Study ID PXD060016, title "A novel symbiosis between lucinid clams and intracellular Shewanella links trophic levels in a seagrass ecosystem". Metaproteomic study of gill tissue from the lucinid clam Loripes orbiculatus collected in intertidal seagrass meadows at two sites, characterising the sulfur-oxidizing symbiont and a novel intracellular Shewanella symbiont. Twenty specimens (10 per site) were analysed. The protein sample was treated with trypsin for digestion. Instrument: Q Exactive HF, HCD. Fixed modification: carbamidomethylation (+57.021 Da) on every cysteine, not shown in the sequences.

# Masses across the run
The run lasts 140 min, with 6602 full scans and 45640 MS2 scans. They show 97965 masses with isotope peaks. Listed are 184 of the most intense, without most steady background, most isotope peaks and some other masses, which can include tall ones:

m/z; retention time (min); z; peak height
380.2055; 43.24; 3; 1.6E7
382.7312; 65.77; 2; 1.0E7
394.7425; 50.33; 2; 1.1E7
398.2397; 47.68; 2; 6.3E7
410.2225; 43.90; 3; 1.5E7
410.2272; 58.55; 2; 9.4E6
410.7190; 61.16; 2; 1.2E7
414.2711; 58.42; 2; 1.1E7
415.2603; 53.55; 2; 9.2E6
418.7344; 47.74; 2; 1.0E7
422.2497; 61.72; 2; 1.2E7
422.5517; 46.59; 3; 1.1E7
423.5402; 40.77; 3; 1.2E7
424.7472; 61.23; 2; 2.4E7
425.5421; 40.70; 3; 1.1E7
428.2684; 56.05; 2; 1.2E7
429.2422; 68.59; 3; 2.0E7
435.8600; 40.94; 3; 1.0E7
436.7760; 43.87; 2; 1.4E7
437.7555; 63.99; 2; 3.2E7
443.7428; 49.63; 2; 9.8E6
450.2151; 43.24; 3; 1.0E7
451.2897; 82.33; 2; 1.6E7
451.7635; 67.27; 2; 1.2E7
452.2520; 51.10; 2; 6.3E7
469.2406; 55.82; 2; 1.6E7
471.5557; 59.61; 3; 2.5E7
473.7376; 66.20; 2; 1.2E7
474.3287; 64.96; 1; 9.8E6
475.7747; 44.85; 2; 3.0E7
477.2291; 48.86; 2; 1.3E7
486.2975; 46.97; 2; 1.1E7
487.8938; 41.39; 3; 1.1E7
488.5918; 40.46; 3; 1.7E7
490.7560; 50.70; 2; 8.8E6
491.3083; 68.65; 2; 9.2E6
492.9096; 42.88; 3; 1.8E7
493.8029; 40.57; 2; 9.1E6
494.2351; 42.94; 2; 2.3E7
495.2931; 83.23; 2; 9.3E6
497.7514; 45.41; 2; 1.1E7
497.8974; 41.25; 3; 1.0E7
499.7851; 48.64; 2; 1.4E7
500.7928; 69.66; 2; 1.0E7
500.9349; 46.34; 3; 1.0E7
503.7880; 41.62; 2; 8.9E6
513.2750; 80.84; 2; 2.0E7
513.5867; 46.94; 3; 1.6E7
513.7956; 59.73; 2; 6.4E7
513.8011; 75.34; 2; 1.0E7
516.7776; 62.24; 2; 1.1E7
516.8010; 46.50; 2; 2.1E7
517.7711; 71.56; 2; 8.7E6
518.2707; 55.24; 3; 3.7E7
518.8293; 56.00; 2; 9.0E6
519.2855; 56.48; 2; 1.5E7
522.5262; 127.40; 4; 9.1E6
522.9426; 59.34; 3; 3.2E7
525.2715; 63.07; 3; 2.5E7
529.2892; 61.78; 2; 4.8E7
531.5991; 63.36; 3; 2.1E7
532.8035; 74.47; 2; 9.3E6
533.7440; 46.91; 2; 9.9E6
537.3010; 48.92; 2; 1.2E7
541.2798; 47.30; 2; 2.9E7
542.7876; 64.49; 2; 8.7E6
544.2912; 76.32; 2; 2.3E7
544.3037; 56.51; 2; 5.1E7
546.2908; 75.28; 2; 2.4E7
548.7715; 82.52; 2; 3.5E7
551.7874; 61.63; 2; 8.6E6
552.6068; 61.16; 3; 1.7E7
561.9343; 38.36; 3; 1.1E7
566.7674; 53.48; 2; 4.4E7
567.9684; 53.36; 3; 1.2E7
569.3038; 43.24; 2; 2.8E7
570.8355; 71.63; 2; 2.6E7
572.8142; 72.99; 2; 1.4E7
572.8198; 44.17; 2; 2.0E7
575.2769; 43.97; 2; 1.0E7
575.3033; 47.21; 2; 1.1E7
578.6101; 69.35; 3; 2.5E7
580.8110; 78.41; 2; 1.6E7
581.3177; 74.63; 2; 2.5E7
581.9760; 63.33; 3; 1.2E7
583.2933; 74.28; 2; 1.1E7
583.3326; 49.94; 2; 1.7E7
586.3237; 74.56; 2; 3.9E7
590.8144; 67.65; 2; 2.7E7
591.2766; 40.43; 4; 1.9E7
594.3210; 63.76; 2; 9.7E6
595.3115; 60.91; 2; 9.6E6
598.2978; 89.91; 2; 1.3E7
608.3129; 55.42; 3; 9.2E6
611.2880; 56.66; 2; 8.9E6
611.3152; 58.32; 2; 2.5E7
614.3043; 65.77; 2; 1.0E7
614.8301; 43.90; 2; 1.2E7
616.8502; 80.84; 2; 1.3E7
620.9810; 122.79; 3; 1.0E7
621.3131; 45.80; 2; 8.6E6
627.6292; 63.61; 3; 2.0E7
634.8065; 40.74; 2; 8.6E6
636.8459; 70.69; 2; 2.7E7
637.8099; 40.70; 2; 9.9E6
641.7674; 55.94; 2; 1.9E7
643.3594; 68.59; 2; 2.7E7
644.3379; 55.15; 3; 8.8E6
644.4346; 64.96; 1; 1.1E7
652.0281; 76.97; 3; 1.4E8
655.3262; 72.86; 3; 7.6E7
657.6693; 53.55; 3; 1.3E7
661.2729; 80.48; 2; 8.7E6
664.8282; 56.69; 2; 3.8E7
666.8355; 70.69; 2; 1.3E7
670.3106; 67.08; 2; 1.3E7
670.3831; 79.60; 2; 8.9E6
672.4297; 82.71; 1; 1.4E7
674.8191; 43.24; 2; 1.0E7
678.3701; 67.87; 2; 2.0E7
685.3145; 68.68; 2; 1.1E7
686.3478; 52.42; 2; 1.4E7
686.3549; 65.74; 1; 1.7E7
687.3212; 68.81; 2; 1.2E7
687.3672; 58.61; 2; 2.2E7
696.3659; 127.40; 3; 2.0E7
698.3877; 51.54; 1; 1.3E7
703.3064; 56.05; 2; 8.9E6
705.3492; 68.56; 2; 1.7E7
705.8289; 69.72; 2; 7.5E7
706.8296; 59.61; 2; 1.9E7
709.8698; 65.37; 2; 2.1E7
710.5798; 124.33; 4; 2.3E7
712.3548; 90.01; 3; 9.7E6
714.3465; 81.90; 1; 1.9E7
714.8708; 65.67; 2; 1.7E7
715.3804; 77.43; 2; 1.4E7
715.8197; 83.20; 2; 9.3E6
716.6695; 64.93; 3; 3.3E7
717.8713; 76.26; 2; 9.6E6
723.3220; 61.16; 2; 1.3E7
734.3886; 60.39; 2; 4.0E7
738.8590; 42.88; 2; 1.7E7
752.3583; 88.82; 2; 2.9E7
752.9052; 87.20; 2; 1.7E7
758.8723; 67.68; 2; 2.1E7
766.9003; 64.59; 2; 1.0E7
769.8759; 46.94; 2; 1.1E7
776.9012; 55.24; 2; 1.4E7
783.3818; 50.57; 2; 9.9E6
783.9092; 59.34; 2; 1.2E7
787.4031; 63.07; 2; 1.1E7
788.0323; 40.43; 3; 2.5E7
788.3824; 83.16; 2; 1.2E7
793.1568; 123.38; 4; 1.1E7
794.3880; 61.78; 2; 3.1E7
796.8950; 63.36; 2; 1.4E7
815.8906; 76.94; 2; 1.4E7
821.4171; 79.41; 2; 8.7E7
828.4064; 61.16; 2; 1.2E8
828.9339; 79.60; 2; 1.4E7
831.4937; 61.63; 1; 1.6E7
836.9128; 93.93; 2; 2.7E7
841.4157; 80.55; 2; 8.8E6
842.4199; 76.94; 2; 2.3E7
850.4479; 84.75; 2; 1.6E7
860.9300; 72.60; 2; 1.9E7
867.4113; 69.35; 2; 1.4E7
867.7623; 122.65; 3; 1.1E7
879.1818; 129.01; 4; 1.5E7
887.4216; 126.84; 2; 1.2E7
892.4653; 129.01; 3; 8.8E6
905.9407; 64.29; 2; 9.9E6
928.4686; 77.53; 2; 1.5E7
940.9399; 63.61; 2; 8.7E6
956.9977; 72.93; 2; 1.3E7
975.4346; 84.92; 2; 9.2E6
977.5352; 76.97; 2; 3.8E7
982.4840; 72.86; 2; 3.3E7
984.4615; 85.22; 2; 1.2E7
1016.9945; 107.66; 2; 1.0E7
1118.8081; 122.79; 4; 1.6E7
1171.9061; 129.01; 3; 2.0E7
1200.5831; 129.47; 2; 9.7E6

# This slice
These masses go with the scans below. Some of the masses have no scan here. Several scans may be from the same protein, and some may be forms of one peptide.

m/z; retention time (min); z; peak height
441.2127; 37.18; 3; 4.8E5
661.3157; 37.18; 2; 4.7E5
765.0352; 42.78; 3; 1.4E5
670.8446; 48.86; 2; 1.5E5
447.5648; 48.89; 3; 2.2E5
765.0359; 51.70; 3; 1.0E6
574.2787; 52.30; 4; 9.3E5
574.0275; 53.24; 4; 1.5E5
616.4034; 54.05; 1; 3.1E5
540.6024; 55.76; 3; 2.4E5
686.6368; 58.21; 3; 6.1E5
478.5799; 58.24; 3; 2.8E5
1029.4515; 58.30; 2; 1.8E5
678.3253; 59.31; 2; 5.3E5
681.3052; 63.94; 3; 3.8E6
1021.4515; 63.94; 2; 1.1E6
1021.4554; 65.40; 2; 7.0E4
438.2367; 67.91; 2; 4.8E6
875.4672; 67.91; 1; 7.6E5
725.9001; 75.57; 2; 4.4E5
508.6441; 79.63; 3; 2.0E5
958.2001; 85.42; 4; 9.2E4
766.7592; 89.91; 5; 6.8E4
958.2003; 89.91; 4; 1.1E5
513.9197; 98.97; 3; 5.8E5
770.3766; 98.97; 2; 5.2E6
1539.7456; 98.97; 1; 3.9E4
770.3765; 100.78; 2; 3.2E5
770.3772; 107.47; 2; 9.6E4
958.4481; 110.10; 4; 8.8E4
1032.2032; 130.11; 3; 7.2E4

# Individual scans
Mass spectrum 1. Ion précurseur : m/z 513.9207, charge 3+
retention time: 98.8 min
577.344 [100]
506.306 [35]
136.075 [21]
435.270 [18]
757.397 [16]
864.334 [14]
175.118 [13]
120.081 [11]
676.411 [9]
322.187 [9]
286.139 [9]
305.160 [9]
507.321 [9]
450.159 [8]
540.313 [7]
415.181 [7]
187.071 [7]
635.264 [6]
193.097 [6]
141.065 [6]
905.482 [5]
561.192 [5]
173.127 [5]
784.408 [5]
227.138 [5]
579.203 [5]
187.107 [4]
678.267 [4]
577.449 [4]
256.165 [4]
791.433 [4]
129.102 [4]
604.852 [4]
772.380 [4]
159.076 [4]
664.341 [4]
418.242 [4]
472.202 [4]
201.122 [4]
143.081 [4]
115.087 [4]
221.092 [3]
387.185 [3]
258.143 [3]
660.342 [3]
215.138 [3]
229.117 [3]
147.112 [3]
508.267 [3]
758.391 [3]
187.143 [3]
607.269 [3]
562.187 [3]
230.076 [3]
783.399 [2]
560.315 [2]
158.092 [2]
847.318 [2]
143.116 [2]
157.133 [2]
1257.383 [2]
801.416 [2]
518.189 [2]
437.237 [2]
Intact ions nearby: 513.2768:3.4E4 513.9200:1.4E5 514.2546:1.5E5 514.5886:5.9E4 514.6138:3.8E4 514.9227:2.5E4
Putative IDs: {"ADVEGYNDVAALFR": "99%"}
Protein: Rubrerythrin family protein (JAZ07_10495, A0A9E4N3S5, Candidatus Thiodiazotropha)
Assigned peaks: {"internal-AA-CO": 115.09, "immonium F": 120.08, "immonium Y": 136.08, "internal-AA": 143.08, "y1-NH3+": 158.09, "a2+": 159.08, "y1+": 175.12, "b2+": 187.07, "internal-GY-CO": 193.10, "internal-VE-CO": 201.12, "internal-GY": 221.09, "internal-VE": 229.12, "internal-ND": 230.08, "internal-AAL": 256.17, "a3+": 258.14, "b3+": 286.14, "y2-NH3+": 305.16, "y2+": 322.19, "a4+": 387.19, "b4+": 415.18, "y3-NH3+": 418.24, "y3+": 435.27, "internal-GYND": 450.16, "b5+": 472.20, "y4+": 506.31, "y5-NH3+": 560.32, "y5+": 577.34, "a6+": 607.27, "b6+": 635.26, "y6+": 676.41, "y7+": 791.43, "b8+": 864.33, "y8+": 905.48}

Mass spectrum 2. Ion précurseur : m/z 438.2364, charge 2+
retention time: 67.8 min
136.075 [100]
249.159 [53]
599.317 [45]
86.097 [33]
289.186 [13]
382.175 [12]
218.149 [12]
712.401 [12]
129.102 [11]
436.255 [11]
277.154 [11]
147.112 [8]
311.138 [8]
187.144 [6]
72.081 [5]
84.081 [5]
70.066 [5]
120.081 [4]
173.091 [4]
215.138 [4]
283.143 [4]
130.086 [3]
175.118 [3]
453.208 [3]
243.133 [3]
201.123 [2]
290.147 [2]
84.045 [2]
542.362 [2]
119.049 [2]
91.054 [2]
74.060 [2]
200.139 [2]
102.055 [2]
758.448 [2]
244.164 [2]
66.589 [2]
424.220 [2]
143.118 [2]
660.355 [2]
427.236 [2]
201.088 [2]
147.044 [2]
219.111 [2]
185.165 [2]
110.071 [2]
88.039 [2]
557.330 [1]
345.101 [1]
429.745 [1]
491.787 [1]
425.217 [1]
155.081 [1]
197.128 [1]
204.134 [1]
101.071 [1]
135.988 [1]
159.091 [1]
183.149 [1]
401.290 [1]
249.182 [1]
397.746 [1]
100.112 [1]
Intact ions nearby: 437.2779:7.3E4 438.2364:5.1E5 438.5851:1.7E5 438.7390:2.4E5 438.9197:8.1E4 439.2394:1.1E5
Putative IDs: {"YLYFAAK": "99%"}
Protein: Rubrerythrin family protein (JAZ07_10495, A0A9E4N3S5, Candidatus Thiodiazotropha)
Assigned peaks: {"immonium K-NH3": 84.08, "immonium L/I": 86.10, "immonium F": 120.08, "y1-H2O+": 129.10, "y1-NH3+": 130.09, "immonium Y": 136.08, "y1+": 147.11, "y2-H2O+": 200.14, "y2-NH3+": 201.12, "y2+": 218.15, "internal-FA": 219.11, "a2+": 249.16, "b2+": 277.15, "internal-YF-CO": 283.14, "y3+": 289.19, "internal-FAA": 290.15, "internal-YF": 311.14, "internal-YFA": 382.18, "internal-LYF": 424.22, "y4+": 436.26, "internal-YFAA": 453.21, "y5+": 599.32, "y6+": 712.40}

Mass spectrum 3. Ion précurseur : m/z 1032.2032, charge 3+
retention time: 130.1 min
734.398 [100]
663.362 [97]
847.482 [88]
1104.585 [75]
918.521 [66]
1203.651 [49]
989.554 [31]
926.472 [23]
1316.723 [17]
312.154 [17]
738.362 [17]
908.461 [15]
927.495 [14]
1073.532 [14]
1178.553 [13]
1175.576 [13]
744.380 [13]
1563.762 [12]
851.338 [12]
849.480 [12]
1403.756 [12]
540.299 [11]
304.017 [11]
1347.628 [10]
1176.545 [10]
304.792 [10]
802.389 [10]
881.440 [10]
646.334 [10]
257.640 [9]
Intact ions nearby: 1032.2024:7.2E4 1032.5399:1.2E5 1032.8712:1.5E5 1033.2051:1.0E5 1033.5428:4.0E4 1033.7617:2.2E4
Putative IDs: {"LSEPLSEGLFTNQAGFSLVDAAIAPLFMR": "90%"}
Protein: Glutathione S-transferase family protein (JAZ07_17205, A0A9E4N5T7, Candidatus Thiodiazotropha)
Assigned peaks: {"b3-H2O+": 312.15, "b5+": 540.30, "y5-NH3+": 646.33, "y5+": 663.36, "y6+": 734.40, "b7-H2O+": 738.36, "y7+": 847.48, "b9-H2O+": 908.46, "y8+": 918.52, "b9+": 926.47, "y9+": 989.55, "b10+": 1073.53, "y10+": 1104.59, "y11+": 1203.65, "y12+": 1316.72, "y13+": 1403.76}

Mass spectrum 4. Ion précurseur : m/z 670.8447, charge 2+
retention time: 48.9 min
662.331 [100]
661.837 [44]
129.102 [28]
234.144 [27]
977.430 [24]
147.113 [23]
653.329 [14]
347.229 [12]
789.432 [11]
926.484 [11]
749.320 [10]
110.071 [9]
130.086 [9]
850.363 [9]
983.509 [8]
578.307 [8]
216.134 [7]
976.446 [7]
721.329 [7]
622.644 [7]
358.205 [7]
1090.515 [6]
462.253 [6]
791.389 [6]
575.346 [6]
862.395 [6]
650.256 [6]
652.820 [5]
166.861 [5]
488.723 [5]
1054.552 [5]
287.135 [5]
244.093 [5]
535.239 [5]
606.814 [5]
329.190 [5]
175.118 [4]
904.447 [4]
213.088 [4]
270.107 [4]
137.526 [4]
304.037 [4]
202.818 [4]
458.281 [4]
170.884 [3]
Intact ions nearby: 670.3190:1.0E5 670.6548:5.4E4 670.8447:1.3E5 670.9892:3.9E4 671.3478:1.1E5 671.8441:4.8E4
Putative IDs: {"QGTAGHDVIDISK": "99%"}
Assigned peaks: {"immonium H": 110.07, "y1-H2O+": 129.10, "y1-NH3+": 130.09, "y1+": 147.11, "y2-H2O+": 216.13, "y2+": 234.14, "b3-NH3+": 270.11, "b3+": 287.14, "y6-NH3++": 329.19, "y3+": 347.23, "y4+": 462.25, "b10-H2O++": 488.72, "y5+": 575.35, "y11++": 578.31, "y12++": 606.81, "b7-NH3+": 650.26, "parent-H2O++": 661.84, "parent-NH3++": 662.33, "b8-NH3+": 749.32, "y7+": 789.43, "b9-NH3+": 862.40, "y8+": 926.48, "b10-H2O+": 976.45, "b10-NH3+": 977.43, "y9+": 983.51, "y10+": 1054.55, "b11-NH3+": 1090.52}

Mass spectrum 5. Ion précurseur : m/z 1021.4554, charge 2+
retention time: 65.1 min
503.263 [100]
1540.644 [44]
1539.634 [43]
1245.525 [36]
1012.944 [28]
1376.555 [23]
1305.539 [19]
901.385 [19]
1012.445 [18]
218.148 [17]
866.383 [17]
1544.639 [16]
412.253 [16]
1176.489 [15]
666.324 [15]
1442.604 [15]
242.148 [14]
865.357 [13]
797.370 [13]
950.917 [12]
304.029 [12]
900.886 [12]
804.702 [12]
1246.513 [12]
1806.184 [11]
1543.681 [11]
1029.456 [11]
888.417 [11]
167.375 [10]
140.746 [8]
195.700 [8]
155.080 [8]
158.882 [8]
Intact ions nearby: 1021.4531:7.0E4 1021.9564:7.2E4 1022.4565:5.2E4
Putative IDs: {"AAVAGETHEYTDMYPGMAK": "99%"}
Protein: Rubrerythrin family protein (JAZ07_10495, A0A9E4N3S5, Candidatus Thiodiazotropha)
Assigned peaks: {"internal-PG": 155.08, "y2+": 218.15, "b3+": 242.15, "y5+": 503.26, "y6+": 666.32, "y7+": 797.37, "y15++": 865.36, "b9+": 866.38, "y16++": 900.89, "y16++ 13C": 901.39, "parent-H2O++": 1012.45, "parent-NH3++": 1012.94, "b10+": 1029.46, "y10+": 1176.49, "b12+": 1245.53, "y11+": 1305.54, "b13+": 1376.56, "y12+": 1442.60, "b14+": 1539.63, "b14+ 13C": 1540.64}

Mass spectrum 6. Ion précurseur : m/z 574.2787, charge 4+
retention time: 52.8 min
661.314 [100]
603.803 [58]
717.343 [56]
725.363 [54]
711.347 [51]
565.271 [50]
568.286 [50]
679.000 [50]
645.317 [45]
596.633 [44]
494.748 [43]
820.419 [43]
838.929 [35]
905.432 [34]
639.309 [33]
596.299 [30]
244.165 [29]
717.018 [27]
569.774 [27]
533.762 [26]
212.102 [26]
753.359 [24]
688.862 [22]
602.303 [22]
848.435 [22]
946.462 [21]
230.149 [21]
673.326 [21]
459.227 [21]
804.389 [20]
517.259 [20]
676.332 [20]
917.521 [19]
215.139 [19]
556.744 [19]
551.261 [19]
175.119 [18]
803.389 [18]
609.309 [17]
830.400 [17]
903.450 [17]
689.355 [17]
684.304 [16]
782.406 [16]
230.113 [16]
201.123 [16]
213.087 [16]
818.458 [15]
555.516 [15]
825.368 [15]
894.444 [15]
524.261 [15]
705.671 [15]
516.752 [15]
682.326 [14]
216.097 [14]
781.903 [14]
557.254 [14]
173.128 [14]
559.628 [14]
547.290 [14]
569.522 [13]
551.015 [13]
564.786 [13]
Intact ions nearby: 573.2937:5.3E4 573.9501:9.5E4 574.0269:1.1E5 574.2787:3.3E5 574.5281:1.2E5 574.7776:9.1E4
Putative IDs: {"GSNTEQNLKDAFAGESQANRR isolated at M+1": "90%"}
Protein: Rubrerythrin family protein (JAZ07_10495, A0A9E4N3S5, Candidatus Thiodiazotropha)
Assigned peaks: {"y1+": 175.12, "internal-NT": 216.10, "y8++": 459.23, "y9++": 494.75, "y15+++": 559.63, "y10++": 568.29, "parent-H2O++++": 569.52, "parent-NH3++++": 569.77, "y16+++": 602.30, "y11++": 603.80, "y17+++": 645.32, "y12++": 661.31, "y18+++": 679.00, "y19+++": 717.02, "b14++": 717.34, "y13++": 725.36, "y14++": 781.90, "y14++ 13C": 782.41, "b16++": 825.37, "y15-NH3++": 830.40, "y15++": 838.93, "y16-NH3++": 894.44}

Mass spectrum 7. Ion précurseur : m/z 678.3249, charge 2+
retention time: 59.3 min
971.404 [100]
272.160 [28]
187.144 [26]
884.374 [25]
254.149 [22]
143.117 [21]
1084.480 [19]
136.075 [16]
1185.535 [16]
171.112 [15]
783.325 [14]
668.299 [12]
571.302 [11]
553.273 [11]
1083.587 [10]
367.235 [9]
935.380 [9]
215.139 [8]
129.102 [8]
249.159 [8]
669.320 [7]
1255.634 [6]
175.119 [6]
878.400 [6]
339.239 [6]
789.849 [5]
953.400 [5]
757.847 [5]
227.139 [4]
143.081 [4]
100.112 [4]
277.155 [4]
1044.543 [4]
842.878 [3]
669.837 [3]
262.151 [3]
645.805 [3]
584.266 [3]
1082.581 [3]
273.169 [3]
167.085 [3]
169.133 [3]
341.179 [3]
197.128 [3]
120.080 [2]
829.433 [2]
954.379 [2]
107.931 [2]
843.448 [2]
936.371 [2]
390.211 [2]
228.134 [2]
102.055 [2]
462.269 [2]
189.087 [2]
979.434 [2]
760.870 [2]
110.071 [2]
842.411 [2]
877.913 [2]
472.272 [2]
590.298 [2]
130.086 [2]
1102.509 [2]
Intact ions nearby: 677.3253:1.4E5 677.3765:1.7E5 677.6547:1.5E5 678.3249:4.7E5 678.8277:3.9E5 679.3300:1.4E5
Putative IDs: {"GITISTDDYQSR": "99%"}
Assigned peaks: {"immonium Y": 136.08, "a2+": 143.12, "b2+": 171.11, "y1+": 175.12, "internal-IT-CO": 187.14, "internal-ST": 189.09, "internal-IT-H2O": 197.13, "internal-IT": 215.14, "b3-H2O+": 254.15, "y2+": 262.15, "b3+": 272.16, "b4-H2O+": 367.24, "y3+": 390.21, "b5+": 472.27, "y4+": 553.27, "y10-H2O++": 584.27, "y5+": 668.30, "parent-H2O++": 669.32, "y6+": 783.33, "y7+": 884.37, "y8-H2O+": 953.40, "y8-NH3+": 954.38, "y8+": 971.40, "y9+": 1084.48, "y10+": 1185.54}

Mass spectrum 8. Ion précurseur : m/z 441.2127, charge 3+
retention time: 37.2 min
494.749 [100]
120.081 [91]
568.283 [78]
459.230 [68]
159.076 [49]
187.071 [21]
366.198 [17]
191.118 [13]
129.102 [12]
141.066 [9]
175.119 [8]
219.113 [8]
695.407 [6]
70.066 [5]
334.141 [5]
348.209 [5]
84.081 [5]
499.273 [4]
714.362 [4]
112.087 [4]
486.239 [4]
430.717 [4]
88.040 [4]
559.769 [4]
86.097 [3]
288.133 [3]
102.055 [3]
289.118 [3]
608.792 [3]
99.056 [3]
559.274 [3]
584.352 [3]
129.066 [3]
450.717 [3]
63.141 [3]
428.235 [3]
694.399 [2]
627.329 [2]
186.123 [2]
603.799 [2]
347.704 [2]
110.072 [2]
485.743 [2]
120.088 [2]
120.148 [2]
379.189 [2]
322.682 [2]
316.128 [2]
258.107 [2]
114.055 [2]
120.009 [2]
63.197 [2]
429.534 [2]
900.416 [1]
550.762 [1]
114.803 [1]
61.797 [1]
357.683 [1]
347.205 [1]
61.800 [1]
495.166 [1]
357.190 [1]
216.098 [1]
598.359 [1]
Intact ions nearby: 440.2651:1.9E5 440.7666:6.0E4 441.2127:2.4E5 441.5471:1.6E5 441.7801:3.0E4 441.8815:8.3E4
Putative IDs: {"DAFAGESQANRR": "99%"}
Protein: Rubrerythrin family protein (JAZ07_10495, A0A9E4N3S5, Candidatus Thiodiazotropha)
Assigned peaks: {"a1+": 88.04, "immonium E": 102.06, "immonium R-NH3": 112.09, "immonium F": 120.08, "internal-AG": 129.07, "a2+": 159.08, "y1+": 175.12, "b2+": 187.07, "internal-AF-CO": 191.12, "internal-SQ": 216.10, "internal-AF": 219.11, "internal-AGE": 258.11, "b3-H2O+": 316.13, "y5++": 322.68, "b3+": 334.14, "y6-H2O++": 357.19, "y6-NH3++": 357.68, "y6++": 366.20, "y10+++": 379.19, "y3-NH3+": 428.24, "y7++": 430.72, "y8-NH3++": 450.72, "y8++": 459.23, "y9-H2O++": 485.74, "y9-NH3++": 486.24, "y9++": 494.75, "y4-NH3+": 499.27, "y10-H2O++": 559.27, "y10-NH3++": 559.77, "y10++": 568.28, "y11++": 603.80, "y5-NH3+": 627.33, "y6-NH3+": 714.36}

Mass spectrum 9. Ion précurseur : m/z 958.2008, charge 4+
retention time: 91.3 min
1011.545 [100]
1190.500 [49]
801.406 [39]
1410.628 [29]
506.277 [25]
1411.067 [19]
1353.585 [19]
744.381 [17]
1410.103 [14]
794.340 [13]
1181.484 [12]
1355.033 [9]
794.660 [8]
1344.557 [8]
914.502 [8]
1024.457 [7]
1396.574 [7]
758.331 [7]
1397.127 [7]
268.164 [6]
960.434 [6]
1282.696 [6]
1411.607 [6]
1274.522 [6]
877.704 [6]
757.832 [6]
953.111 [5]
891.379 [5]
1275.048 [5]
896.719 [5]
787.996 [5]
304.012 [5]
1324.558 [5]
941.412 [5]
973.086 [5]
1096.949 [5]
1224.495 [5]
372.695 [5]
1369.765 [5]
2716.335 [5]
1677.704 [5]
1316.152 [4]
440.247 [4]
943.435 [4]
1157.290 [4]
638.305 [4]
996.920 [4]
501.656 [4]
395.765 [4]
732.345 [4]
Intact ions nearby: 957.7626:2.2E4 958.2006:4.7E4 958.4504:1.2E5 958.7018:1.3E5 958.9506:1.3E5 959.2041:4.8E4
Putative IDs: {"STAEGETGHAHGHLEYLEQCGDPATGLPIGPTGDNLK": "90%"}
Protein: Rubrerythrin family protein (JAZ07_10495, A0A9E4N3S5, Candidatus Thiodiazotropha)
Assigned peaks: {"internal-GLP": 268.16, "y7++": 372.70, "internal-PATGL": 440.25, "y10++": 506.28, "y7+": 744.38, "b15++": 757.83, "b15++ 13C": 758.33, "y8+": 801.41, "y9+": 914.50, "b10+": 941.41, "b18++": 960.43, "y10+": 1011.55, "b19++": 1024.46, "b22-H2O++": 1181.48, "b22++": 1190.50, "b24++": 1274.52, "y13+": 1282.70, "b26-H2O++": 1344.56, "b26++": 1353.59, "b27++": 1410.10, "b16+": 1677.70}

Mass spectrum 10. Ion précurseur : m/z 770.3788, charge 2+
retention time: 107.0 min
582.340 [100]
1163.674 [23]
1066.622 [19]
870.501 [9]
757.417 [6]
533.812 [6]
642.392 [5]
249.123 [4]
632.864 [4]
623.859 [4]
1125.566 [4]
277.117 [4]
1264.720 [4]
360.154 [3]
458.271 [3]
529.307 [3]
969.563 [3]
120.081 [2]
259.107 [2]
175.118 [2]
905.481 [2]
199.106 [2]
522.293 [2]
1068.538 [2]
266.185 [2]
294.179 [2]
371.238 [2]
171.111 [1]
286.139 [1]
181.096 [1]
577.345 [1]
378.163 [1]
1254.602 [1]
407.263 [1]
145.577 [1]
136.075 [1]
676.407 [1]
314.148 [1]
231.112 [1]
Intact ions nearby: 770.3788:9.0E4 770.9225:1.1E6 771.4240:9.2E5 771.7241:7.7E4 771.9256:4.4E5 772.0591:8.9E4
The same neutral mass as scan 1, in a different charge state, but 8 min later. The peaks in common include that scan's b3+, y1+, y5+, y6+ and y8+.
Putative IDs: {"ADVEGYNDVAALFR": "90%"}
Protein: Rubrerythrin family protein (JAZ07_10495, A0A9E4N3S5, Candidatus Thiodiazotropha)
Assigned peaks: {"immonium F": 120.08, "immonium Y": 136.08, "y1+": 175.12, "b3+": 286.14, "y5+": 577.35, "y6+": 676.41, "y8+": 905.48, "y9+": 1068.54, "y10+": 1125.57, "y11+": 1254.60}

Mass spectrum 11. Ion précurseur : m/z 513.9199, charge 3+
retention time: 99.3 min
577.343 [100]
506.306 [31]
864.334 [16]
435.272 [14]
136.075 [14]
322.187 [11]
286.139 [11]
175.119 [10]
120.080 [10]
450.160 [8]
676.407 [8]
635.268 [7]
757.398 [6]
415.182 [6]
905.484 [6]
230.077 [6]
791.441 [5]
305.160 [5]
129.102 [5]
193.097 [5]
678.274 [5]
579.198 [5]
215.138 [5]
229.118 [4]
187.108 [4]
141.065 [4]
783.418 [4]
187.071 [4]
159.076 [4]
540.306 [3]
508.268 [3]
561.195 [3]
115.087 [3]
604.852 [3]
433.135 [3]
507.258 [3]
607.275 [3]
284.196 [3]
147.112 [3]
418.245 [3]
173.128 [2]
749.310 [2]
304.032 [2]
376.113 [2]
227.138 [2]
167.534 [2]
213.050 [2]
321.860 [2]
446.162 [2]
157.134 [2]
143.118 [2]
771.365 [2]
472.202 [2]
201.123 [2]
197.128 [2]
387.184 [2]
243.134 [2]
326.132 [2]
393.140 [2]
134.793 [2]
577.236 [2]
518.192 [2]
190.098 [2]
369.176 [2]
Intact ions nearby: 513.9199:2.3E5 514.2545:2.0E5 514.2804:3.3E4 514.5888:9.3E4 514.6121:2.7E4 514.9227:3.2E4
Same precursor as scan 1 and at about the same time. Shared peaks include scan 1's y1+, y2+, y3+, y4+, y5+, y6+, y7+ and y8+.
Putative IDs: {"ADVEGYNDVAALFR": "99%"}
Protein: Rubrerythrin family protein (JAZ07_10495, A0A9E4N3S5, Candidatus Thiodiazotropha)
Assigned peaks: {"immonium F": 120.08, "immonium Y": 136.08, "a2+": 159.08, "y1+": 175.12, "b2+": 187.07, "internal-VE-CO": 201.12, "internal-VE": 229.12, "internal-ND": 230.08, "b3+": 286.14, "y2-NH3+": 305.16, "y2+": 322.19, "a4+": 387.18, "internal-YND": 393.14, "b4+": 415.18, "y3-NH3+": 418.25, "y3+": 435.27, "internal-GYND": 450.16, "b5+": 472.20, "y4+": 506.31, "y5+": 577.34, "a6+": 607.28, "b6+": 635.27, "y6+": 676.41, "b7+": 749.31, "y7+": 791.44, "b8+": 864.33, "y8+": 905.48}

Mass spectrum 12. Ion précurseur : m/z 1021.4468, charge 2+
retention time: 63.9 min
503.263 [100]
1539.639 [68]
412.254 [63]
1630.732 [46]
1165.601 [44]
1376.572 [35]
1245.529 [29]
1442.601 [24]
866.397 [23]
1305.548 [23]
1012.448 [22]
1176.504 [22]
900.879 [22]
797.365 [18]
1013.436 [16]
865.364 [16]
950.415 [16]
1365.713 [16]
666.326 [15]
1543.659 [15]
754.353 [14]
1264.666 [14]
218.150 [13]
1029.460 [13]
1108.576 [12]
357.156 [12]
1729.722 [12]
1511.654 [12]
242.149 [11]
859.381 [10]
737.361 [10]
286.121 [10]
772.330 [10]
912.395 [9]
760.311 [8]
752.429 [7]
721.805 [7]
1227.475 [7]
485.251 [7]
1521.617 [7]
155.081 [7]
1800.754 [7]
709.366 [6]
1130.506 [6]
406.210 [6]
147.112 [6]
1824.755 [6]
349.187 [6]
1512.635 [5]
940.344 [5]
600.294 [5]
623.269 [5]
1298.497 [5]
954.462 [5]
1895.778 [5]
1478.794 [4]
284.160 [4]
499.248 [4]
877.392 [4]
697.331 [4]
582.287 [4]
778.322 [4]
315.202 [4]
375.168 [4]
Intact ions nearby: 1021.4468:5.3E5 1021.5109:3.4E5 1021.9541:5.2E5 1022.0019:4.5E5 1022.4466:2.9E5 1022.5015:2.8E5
Same precursor as scan 5. Recurring here: scan 5's y5+, y6+, y7+, y10+, y11+, y12+, y15++ and y16++.
Putative IDs: {"AAVAGETHEYTDMYPGMAK": "90%"}
Protein: Rubrerythrin family protein (JAZ07_10495, A0A9E4N3S5, Candidatus Thiodiazotropha)
Assigned peaks: {"y1+": 147.11, "internal-PG": 155.08, "y2+": 218.15, "b3+": 242.15, "internal-PGM": 286.12, "y3+": 349.19, "internal-PGMA": 357.16, "y4+": 406.21, "b6+": 499.25, "y5+": 503.26, "b7-H2O+": 582.29, "b7+": 600.29, "b12++": 623.27, "y6+": 666.33, "y12++": 721.81, "b8+": 737.36, "y13++": 772.33, "y7+": 797.37, "y15++": 865.36, "b9+": 866.40, "y16++": 900.88, "y8+": 912.40, "y17++": 950.42, "parent-H2O++": 1012.45, "y9+": 1013.44, "b10+": 1029.46, "b11+": 1130.51, "y10+": 1176.50, "b12+": 1245.53, "y11+": 1305.55, "b13+": 1376.57, "y12+": 1442.60, "b14-H2O+": 1521.62, "b14+": 1539.64, "y13+": 1543.66, "y15+": 1729.72, "y16+": 1800.75, "b17+": 1824.76, "b18+": 1895.78}

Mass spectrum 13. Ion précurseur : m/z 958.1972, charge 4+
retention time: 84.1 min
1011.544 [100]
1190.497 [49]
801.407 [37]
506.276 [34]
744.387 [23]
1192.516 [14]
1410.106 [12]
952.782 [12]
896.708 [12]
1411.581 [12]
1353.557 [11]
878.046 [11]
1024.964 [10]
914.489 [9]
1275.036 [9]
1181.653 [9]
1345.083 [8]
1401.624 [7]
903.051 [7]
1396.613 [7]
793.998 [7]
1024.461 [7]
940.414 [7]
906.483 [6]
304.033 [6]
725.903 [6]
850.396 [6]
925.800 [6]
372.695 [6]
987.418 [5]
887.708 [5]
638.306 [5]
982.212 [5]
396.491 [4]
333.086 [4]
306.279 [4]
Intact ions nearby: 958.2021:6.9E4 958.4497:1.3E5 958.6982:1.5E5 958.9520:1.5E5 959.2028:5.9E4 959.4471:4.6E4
The same precursor as scan 9, but 7 min earlier. The peaks in common include scan 9's b26++, b27++, y7+, y7++, y8+, y9+, y10+ and y10++.
Putative IDs: {"STAEGETGHAHGHLEYLEQCGDPATGLPIGPTGDNLK": "60%"}
Protein: Rubrerythrin family protein (JAZ07_10495, A0A9E4N3S5, Candidatus Thiodiazotropha), if the peptide is right
Assigned peaks: {"internal-CGD": 333.09, "y7++": 372.70, "y10++": 506.28, "y15++": 725.90, "y7+": 744.39, "b22+++": 794.00, "y8+": 801.41, "y9+": 914.49, "b27+++": 940.41, "y10+": 1011.54, "b19++": 1024.46, "b19++ 13C": 1024.96, "y12+": 1181.65, "b22++": 1190.50, "b26++": 1353.56, "b27++": 1410.11}

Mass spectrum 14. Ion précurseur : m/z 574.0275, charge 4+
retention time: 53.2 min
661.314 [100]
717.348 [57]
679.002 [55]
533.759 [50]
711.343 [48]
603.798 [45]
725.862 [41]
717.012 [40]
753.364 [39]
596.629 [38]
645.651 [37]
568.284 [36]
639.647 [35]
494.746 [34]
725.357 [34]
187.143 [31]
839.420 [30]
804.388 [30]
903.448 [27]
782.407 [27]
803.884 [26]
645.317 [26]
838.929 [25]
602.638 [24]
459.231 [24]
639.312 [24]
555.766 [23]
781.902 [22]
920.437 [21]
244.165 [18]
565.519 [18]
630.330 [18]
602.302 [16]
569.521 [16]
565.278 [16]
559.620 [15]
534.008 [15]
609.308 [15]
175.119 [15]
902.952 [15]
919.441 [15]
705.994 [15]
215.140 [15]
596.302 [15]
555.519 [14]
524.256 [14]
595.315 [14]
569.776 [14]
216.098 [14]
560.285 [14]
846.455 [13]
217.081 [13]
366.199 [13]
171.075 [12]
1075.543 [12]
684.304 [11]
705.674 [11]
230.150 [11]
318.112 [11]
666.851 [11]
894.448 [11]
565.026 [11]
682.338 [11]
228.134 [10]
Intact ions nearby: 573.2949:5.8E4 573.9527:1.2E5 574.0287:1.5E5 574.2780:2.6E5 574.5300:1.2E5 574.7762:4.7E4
Against scan 8, the neutral mass is about 971.46 Da heavier. The peaks in common include scan 8's y1+, y6++, y8++, y9++, y10++ and y11++.
Putative IDs: {"GSNTEQNLKDAFAGESQANRR": "99%"}
Protein: Rubrerythrin family protein (JAZ07_10495, A0A9E4N3S5, Candidatus Thiodiazotropha)
Assigned peaks: {"y1+": 175.12, "internal-NT": 216.10, "internal-ES": 217.08, "internal-NL": 228.13, "y6++": 366.20, "y8++": 459.23, "y9++": 494.75, "y15+++": 559.62, "y10++": 568.28, "parent-H2O++++": 569.52, "parent-NH3++++": 569.78, "y16+++": 602.30, "y16+++ 13C": 602.64, "y11++": 603.80, "y17+++": 645.32, "y17+++ 13C": 645.65, "y12++": 661.31, "y18+++": 679.00, "y19+++": 717.01, "b14++": 717.35, "y13++": 725.36, "y13++ 13C": 725.86, "y14++": 781.90, "y14++ 13C": 782.41, "y15++": 838.93, "y16-NH3++": 894.45, "y16++": 902.95, "y16++ 13C": 903.45}

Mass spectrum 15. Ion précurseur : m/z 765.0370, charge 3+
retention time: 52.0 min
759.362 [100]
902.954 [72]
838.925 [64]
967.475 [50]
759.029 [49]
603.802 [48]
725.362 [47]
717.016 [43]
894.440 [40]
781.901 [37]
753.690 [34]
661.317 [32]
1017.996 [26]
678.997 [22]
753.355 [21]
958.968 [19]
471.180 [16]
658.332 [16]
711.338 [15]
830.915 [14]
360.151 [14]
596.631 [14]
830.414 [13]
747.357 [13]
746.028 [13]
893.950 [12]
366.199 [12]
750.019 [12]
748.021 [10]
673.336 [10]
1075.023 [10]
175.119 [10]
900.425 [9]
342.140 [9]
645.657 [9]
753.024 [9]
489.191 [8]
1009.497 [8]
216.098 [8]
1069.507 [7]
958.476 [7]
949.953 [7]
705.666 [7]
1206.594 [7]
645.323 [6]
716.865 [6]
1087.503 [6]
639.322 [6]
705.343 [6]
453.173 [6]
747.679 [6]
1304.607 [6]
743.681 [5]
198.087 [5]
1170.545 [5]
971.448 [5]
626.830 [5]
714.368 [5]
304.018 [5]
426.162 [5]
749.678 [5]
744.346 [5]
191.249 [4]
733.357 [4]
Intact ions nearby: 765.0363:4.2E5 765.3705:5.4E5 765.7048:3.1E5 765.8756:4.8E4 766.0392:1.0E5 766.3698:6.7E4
Same neutral mass as scan 14, at another charge. Recurring here: scan 14's y6++, y11++, y12++, y13++, y14++, y15++, y16++ and y19+++.
Putative IDs: {"GSNTEQNLKDAFAGESQANRR": "99%"}
Protein: Rubrerythrin family protein (JAZ07_10495, A0A9E4N3S5, Candidatus Thiodiazotropha)
Assigned peaks: {"y1+": 175.12, "internal-NT-H2O": 198.09, "internal-NT": 216.10, "b4-H2O+": 342.14, "b4+": 360.15, "y6++": 366.20, "b5-H2O+": 471.18, "b5+": 489.19, "y11++": 603.80, "y12++": 661.32, "y6-NH3+": 714.37, "y19+++": 717.02, "y13++": 725.36, "y20+++": 746.03, "parent-H2O+++": 759.03, "parent-NH3+++": 759.36, "y14++": 781.90, "y15-NH3++": 830.41, "y15-NH3++ 13C": 830.92, "y15++": 838.93, "y16-H2O++": 893.95, "y16-NH3++": 894.44, "y8-NH3+": 900.43, "y16++": 902.95, "y17-H2O++": 958.48, "y17-NH3++": 958.97, "y17++": 967.48, "y18-NH3++": 1009.50, "y18++": 1018.00, "y19++": 1075.02, "b10+": 1087.50, "y11+": 1206.59, "y12-NH3+": 1304.61}

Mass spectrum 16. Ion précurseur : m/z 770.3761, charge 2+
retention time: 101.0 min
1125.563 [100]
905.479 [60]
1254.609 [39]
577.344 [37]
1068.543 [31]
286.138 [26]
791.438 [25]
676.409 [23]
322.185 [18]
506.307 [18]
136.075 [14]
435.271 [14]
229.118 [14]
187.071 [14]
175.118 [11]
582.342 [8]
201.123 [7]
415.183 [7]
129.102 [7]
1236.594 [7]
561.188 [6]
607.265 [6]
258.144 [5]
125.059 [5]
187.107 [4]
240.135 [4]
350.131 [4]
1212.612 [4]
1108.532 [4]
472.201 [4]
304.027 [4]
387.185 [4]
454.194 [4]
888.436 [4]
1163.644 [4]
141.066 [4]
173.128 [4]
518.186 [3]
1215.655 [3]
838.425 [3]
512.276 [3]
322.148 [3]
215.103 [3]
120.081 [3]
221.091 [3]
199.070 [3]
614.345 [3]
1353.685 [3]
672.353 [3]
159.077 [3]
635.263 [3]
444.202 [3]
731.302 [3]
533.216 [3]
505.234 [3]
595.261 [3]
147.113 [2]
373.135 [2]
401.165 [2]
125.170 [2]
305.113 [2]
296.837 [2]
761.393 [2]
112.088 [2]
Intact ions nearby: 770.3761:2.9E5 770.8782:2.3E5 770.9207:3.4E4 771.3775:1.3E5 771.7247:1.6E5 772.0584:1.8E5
The same neutral mass as scan 11, at another charge, but 2 min later. Recurring here: scan 11's y1+, y2+, y3+, y4+, y5+, y6+, y7+ and y8+.
Putative IDs: {"ADVEGYNDVAALFR": "99%"}
Protein: Rubrerythrin family protein (JAZ07_10495, A0A9E4N3S5, Candidatus Thiodiazotropha)
Assigned peaks: {"immonium R-NH3": 112.09, "immonium F": 120.08, "immonium Y": 136.08, "a2+": 159.08, "y1+": 175.12, "b2+": 187.07, "internal-DV-CO": 187.11, "internal-VE-CO": 201.12, "internal-DV": 215.10, "internal-GY": 221.09, "internal-VE": 229.12, "a3+": 258.14, "b3+": 286.14, "y2+": 322.19, "internal-EGY": 350.13, "a4+": 387.19, "internal-DVEG": 401.17, "b4+": 415.18, "y3+": 435.27, "b5-H2O+": 454.19, "b5+": 472.20, "y4+": 506.31, "y5+": 577.34, "a6+": 607.27, "b6+": 635.26, "y6+": 676.41, "b7-H2O+": 731.30, "y7+": 791.44, "y8+": 905.48, "y9+": 1068.54, "y10-NH3+": 1108.53, "y10+": 1125.56, "y11-H2O+": 1236.59, "y11+": 1254.61, "y12+": 1353.69}

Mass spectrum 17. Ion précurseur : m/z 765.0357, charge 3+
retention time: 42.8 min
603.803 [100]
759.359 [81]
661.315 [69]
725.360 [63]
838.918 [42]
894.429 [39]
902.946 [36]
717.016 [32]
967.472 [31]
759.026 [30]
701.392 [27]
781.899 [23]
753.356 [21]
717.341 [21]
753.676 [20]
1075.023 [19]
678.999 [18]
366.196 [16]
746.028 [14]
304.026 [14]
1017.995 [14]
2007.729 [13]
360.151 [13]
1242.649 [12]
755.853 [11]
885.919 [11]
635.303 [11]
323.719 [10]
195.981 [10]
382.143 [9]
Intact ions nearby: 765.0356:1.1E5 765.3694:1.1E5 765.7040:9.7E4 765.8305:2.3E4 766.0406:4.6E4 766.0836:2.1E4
Same precursor as scan 15, but 9 min earlier. Recurring here: scan 15's y14++, y15++, y16++, y17++, y18++, y19++, y19+++ and y20+++.
Putative IDs: {"GSNTEQNLKDAFAGESQANRR": "99%"}
Protein: Rubrerythrin family protein (JAZ07_10495, A0A9E4N3S5, Candidatus Thiodiazotropha)
Assigned peaks: {"b4+": 360.15, "y6++": 366.20, "y11++": 603.80, "y12++": 661.32, "y18+++": 679.00, "y19+++": 717.02, "b14++": 717.34, "y13++": 725.36, "y20+++": 746.03, "parent-H2O+++": 759.03, "parent-NH3+++": 759.36, "y14++": 781.90, "y15++": 838.92, "y16-NH3++": 894.43, "y16++": 902.95, "y17++": 967.47, "y18++": 1018.00, "y19++": 1075.02}

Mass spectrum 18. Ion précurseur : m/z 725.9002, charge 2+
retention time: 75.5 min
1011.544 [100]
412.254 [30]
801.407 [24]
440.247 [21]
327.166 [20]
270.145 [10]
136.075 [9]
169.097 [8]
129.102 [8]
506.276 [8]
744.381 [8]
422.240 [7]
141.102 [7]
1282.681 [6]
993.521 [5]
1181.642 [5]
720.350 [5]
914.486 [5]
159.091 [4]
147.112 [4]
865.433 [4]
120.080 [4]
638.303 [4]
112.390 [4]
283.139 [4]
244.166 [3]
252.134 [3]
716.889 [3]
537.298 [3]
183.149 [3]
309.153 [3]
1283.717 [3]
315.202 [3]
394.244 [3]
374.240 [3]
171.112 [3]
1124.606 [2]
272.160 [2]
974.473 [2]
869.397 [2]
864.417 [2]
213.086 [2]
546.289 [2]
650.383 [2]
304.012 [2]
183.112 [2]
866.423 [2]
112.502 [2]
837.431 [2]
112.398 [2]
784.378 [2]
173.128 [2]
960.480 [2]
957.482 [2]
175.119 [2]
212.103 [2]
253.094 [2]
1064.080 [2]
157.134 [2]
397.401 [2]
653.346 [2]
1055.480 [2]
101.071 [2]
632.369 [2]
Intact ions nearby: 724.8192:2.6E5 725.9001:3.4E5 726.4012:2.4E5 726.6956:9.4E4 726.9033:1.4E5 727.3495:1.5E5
Against scan 9, this peptide measures about 2378.99 Da lighter. The peaks in common include scan 9's y7+, y8+, y9+, y10+, y10++ and y13+.
Putative IDs: {"PATGLPIGPTGDNLK": "99%"}
Protein: Rubrerythrin family protein (JAZ07_10495, A0A9E4N3S5, Candidatus Thiodiazotropha)
Assigned peaks: {"y1-H2O+": 129.10, "a2+": 141.10, "y1+": 147.11, "b2+": 169.10, "internal-GL": 171.11, "b3-H2O+": 252.13, "b3+": 270.15, "internal-TGL": 272.16, "b4-H2O+": 309.15, "b4+": 327.17, "y3+": 374.24, "a5+": 412.25, "b5-H2O+": 422.24, "b5+": 440.25, "y10++": 506.28, "b6+": 537.30, "y5+": 546.29, "b7-H2O+": 632.37, "b7+": 650.38, "parent-H2O++": 716.89, "y7+": 744.38, "y8-NH3+": 784.38, "y8+": 801.41, "y9+": 914.49, "y10-H2O+": 993.52, "y10+": 1011.54, "y12+": 1181.64, "y13+": 1282.68}

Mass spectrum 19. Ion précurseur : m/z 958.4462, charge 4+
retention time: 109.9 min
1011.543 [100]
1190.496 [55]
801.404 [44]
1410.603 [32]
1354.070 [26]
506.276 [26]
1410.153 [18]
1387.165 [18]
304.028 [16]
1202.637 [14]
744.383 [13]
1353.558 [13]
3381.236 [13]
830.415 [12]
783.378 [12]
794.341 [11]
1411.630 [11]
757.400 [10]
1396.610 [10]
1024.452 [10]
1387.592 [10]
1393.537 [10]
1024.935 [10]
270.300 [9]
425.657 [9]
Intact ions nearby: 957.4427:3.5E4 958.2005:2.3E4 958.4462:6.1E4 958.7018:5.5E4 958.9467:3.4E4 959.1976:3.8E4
Putative IDs: {"STAEGETGHAHGHLEYLEQCGDPATGLPIGPTGDNLK isolated at M+1": "35%"}
Protein: Rubrerythrin family protein (JAZ07_10495, A0A9E4N3S5, Candidatus Thiodiazotropha), if the peptide is right
Assigned peaks: {"y10++": 506.28, "y7+": 744.38, "y8+": 801.40, "y10+": 1011.54, "b19++": 1024.45, "b22++": 1190.50, "b26++": 1353.56, "b26++ 13C": 1354.07}

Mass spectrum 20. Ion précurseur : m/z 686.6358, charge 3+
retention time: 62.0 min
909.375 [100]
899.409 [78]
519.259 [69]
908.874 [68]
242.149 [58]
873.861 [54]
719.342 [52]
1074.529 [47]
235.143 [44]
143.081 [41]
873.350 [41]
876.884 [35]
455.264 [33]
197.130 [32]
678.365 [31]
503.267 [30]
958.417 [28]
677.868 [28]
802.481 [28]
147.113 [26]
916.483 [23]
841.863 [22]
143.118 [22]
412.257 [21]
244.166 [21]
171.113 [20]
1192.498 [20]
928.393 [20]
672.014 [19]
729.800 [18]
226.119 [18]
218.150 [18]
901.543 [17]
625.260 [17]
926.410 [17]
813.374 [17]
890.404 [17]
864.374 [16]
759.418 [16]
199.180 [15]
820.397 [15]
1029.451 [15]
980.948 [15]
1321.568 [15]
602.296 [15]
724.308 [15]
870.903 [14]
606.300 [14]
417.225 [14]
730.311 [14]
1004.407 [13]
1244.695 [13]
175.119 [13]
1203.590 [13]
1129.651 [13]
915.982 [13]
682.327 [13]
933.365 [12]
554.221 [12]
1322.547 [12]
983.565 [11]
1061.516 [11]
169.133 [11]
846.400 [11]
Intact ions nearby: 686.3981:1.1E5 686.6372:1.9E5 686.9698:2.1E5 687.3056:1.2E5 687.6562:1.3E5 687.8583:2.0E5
Relative to scan 5, the neutral mass is about 15.99 Da heavier. Shared peaks include scan 5's b3+, b10+ and y2+. Shifted by that mass, divided by the ion's charge: that scan's y5+ to 519.26, y6+ to 682.33, y7+ to 813.37, y10+ to 1192.50, y15++ to 873.35.
Putative IDs: {"AAVAGETHEYTDMYPGM[+15.9949]AK": "95%"}
Protein: Rubrerythrin family protein (JAZ07_10495, A0A9E4N3S5, Candidatus Thiodiazotropha)
Assigned peaks: {"b2+": 143.08, "y1+": 147.11, "y2+": 218.15, "b3+": 242.15, "y5-CH4SO+": 455.26, "y5+": 519.26, "y6+": 682.33, "b8-H2O+": 719.34, "y12++": 729.80, "y7+": 813.37, "y15++": 873.35, "y16-CH4SO++": 876.88, "y16++": 908.87, "y16++ 13C": 909.38, "y17-CH4SO++": 926.41, "y8+": 928.39, "y17++": 958.42, "b10+": 1029.45, "y10+": 1192.50, "y11+": 1321.57}

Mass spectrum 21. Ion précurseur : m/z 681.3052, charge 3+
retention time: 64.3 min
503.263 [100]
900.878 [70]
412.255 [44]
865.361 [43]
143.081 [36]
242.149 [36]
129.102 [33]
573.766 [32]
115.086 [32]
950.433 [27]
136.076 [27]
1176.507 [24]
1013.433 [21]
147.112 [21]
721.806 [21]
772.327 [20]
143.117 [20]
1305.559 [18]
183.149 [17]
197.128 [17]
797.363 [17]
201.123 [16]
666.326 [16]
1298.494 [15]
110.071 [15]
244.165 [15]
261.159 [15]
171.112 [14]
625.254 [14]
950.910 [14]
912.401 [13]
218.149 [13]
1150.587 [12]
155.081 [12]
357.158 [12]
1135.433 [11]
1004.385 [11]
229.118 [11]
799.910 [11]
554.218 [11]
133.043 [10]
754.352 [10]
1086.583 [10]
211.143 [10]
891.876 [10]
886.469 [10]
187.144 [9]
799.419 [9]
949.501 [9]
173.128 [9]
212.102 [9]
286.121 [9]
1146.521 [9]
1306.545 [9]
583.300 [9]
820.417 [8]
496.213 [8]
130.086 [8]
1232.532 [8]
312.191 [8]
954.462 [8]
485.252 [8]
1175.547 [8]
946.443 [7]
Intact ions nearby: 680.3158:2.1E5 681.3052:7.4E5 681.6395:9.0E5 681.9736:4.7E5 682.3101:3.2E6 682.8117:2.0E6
Same neutral mass as scan 5, in a different charge state. Shared peaks include that scan's b3+, y2+, y5+, y6+, y7+, y10+, y15++ and y16++.
Putative IDs: {"AAVAGETHEYTDMYPGMAK": "99%"}
Protein: Rubrerythrin family protein (JAZ07_10495, A0A9E4N3S5, Candidatus Thiodiazotropha)
Assigned peaks: {"immonium H": 110.07, "a2+": 115.09, "y1-H2O+": 129.10, "y1-NH3+": 130.09, "immonium Y": 136.08, "b2+": 143.08, "internal-AV-CO": 143.12, "y1+": 147.11, "internal-PG": 155.08, "internal-AV": 171.11, "y2-NH3+": 201.12, "y2+": 218.15, "b3+": 242.15, "internal-PGM": 286.12, "internal-PGMA": 357.16, "y5+": 503.26, "y6+": 666.33, "y12++": 721.81, "y13++": 772.33, "y7+": 797.36, "y15++": 865.36, "y16-H2O++": 891.88, "y16++": 900.88, "y9+": 1013.43, "y10+": 1176.51}

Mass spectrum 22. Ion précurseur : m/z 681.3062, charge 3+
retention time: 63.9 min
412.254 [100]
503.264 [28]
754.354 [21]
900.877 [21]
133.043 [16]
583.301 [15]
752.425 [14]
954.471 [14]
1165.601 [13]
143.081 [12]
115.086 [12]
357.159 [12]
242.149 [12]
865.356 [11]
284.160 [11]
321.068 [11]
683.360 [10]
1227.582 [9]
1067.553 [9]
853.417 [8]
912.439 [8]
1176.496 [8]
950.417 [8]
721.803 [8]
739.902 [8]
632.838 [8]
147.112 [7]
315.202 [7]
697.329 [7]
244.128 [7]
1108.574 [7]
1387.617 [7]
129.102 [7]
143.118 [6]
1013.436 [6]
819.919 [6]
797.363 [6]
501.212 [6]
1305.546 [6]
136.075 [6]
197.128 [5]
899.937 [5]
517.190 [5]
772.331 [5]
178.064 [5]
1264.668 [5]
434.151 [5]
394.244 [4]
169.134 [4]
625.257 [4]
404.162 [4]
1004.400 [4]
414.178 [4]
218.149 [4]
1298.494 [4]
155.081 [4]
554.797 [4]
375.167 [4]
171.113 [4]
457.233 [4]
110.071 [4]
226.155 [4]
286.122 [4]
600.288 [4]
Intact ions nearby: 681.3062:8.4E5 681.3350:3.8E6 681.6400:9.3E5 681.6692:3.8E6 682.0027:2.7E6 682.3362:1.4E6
Same neutral mass as scan 5, at another charge. The peaks in common include that scan's b3+, y2+, y5+, y7+, y10+, y11+, y15++ and y16++.
Putative IDs: {"AAVAGETHEYTDMYPGMAK": "99%"}
Protein: Rubrerythrin family protein (JAZ07_10495, A0A9E4N3S5, Candidatus Thiodiazotropha)
Assigned peaks: {"immonium H": 110.07, "a2+": 115.09, "y1-H2O+": 129.10, "immonium Y": 136.08, "b2+": 143.08, "y1+": 147.11, "y2+": 218.15, "b3+": 242.15, "internal-PGM": 286.12, "internal-PGMA": 357.16, "y5+": 503.26, "b7+": 600.29, "y12++": 721.80, "y13++": 772.33, "y7+": 797.36, "y15++": 865.36, "y16++": 900.88, "y17++": 950.42, "y9+": 1013.44, "y10+": 1176.50, "y11+": 1305.55}

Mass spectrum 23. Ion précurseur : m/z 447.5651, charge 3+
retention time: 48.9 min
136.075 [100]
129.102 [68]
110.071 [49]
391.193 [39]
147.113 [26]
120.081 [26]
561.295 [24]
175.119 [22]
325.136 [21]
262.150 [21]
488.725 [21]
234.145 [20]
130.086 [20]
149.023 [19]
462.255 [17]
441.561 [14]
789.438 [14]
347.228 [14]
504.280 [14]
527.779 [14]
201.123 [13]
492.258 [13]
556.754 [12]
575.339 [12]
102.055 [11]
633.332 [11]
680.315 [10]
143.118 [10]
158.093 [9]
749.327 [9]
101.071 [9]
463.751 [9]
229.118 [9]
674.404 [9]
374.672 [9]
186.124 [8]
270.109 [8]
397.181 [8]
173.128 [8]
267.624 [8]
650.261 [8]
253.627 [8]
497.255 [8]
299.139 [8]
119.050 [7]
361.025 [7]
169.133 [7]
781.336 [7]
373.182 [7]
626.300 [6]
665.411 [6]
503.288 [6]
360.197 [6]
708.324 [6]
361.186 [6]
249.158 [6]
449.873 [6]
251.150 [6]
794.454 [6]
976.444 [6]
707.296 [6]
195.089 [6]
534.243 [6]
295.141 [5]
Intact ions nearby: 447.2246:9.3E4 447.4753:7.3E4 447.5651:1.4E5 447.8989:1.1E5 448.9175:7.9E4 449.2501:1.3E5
The same neutral mass as scan 4, at another charge and at about the same time. Shared peaks include scan 4's y1+, y2+, y3+, y4+, y5+ and y7+.
Putative IDs: {"QGTAGHDVIDISK": "99%"}
Assigned peaks: {"a1+": 101.07, "immonium H": 110.07, "y1-H2O+": 129.10, "y1-NH3+": 130.09, "y1+": 147.11, "a2+": 158.09, "y2+": 234.15, "b6-H2O++": 267.62, "b3-NH3+": 270.11, "b7-H2O++": 325.14, "y3+": 347.23, "b8-H2O++": 374.67, "b5-H2O+": 397.18, "parent-H2O+++": 441.56, "y4+": 462.26, "y8++": 463.75, "b10-H2O++": 488.73, "y9++": 492.26, "y10++": 527.78, "b6-H2O+": 534.24, "y5+": 575.34, "y6+": 674.40, "b8-NH3+": 749.33, "y7+": 789.44, "b10-H2O+": 976.44}

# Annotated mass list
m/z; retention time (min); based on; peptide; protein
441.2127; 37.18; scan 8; DAFAGESQANRR; Rubrerythrin family protein (A0A9E4N3S5)
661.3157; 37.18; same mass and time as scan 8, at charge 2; DAFAGESQANRR; Rubrerythrin family protein (A0A9E4N3S5)
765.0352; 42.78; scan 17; GSNTEQNLKDAFAGESQANRR; Rubrerythrin family protein (A0A9E4N3S5)
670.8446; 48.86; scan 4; QGTAGHDVIDISK; -
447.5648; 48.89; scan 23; QGTAGHDVIDISK; -
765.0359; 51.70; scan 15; GSNTEQNLKDAFAGESQANRR; Rubrerythrin family protein (A0A9E4N3S5)
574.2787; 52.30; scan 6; GSNTEQNLKDAFAGESQANRR isolated at M+1; Rubrerythrin family protein (A0A9E4N3S5)
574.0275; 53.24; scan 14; GSNTEQNLKDAFAGESQANRR; Rubrerythrin family protein (A0A9E4N3S5)
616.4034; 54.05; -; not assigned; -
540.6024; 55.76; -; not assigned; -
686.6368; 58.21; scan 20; AAVAGETHEYTDMYPGM[+15.9949]AK; Rubrerythrin family protein (A0A9E4N3S5)
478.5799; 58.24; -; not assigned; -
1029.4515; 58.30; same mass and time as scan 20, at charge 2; AAVAGETHEYTDMYPGM[+15.9949]AK; Rubrerythrin family protein (A0A9E4N3S5)
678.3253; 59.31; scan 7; GITISTDDYQSR; -
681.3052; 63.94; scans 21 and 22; AAVAGETHEYTDMYPGMAK; Rubrerythrin family protein (A0A9E4N3S5)
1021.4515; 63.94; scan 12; AAVAGETHEYTDMYPGMAK; Rubrerythrin family protein (A0A9E4N3S5)
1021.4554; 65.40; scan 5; AAVAGETHEYTDMYPGMAK; Rubrerythrin family protein (A0A9E4N3S5)
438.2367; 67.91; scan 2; YLYFAAK; Rubrerythrin family protein (A0A9E4N3S5)
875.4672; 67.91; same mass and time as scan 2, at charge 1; YLYFAAK; Rubrerythrin family protein (A0A9E4N3S5)
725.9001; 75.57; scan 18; PATGLPIGPTGDNLK; Rubrerythrin family protein (A0A9E4N3S5)
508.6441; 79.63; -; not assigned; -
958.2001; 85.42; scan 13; STAEGETGHAHGHLEYLEQCGDPATGLPIGPTGDNLK (uncertain); Rubrerythrin family protein (A0A9E4N3S5), if the peptide is right
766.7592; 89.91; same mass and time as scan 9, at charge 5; STAEGETGHAHGHLEYLEQCGDPATGLPIGPTGDNLK; Rubrerythrin family protein (A0A9E4N3S5)
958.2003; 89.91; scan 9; STAEGETGHAHGHLEYLEQCGDPATGLPIGPTGDNLK; Rubrerythrin family protein (A0A9E4N3S5)
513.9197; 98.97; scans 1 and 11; ADVEGYNDVAALFR; Rubrerythrin family protein (A0A9E4N3S5)
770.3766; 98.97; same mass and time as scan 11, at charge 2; ADVEGYNDVAALFR; Rubrerythrin family protein (A0A9E4N3S5)
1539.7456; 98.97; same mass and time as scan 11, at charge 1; ADVEGYNDVAALFR; Rubrerythrin family protein (A0A9E4N3S5)
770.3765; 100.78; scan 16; ADVEGYNDVAALFR; Rubrerythrin family protein (A0A9E4N3S5)
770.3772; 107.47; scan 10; ADVEGYNDVAALFR; Rubrerythrin family protein (A0A9E4N3S5)
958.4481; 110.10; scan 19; STAEGETGHAHGHLEYLEQCGDPATGLPIGPTGDNLK isolated at M+1 (only a guess); Rubrerythrin family protein (A0A9E4N3S5), if the peptide is right
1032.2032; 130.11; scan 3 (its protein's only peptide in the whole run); LSEPLSEGLFTNQAGFSLVDAAIAPLFMR; Glutathione S-transferase family protein (A0A9E4N5T7) (rests on one peptide)

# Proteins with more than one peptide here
- Scans 1, 2, 5, 6, 8, 9, 10, 11, 12, 14, 15, 16, 17, 18, 20, 21 and 22: 7 peptides of Rubrerythrin family protein (JAZ07_10495, A0A9E4N3S5, Candidatus Thiodiazotropha). These scans cover residues 5-102 of its 138 residues. Scans 13 and 19 may belong here too.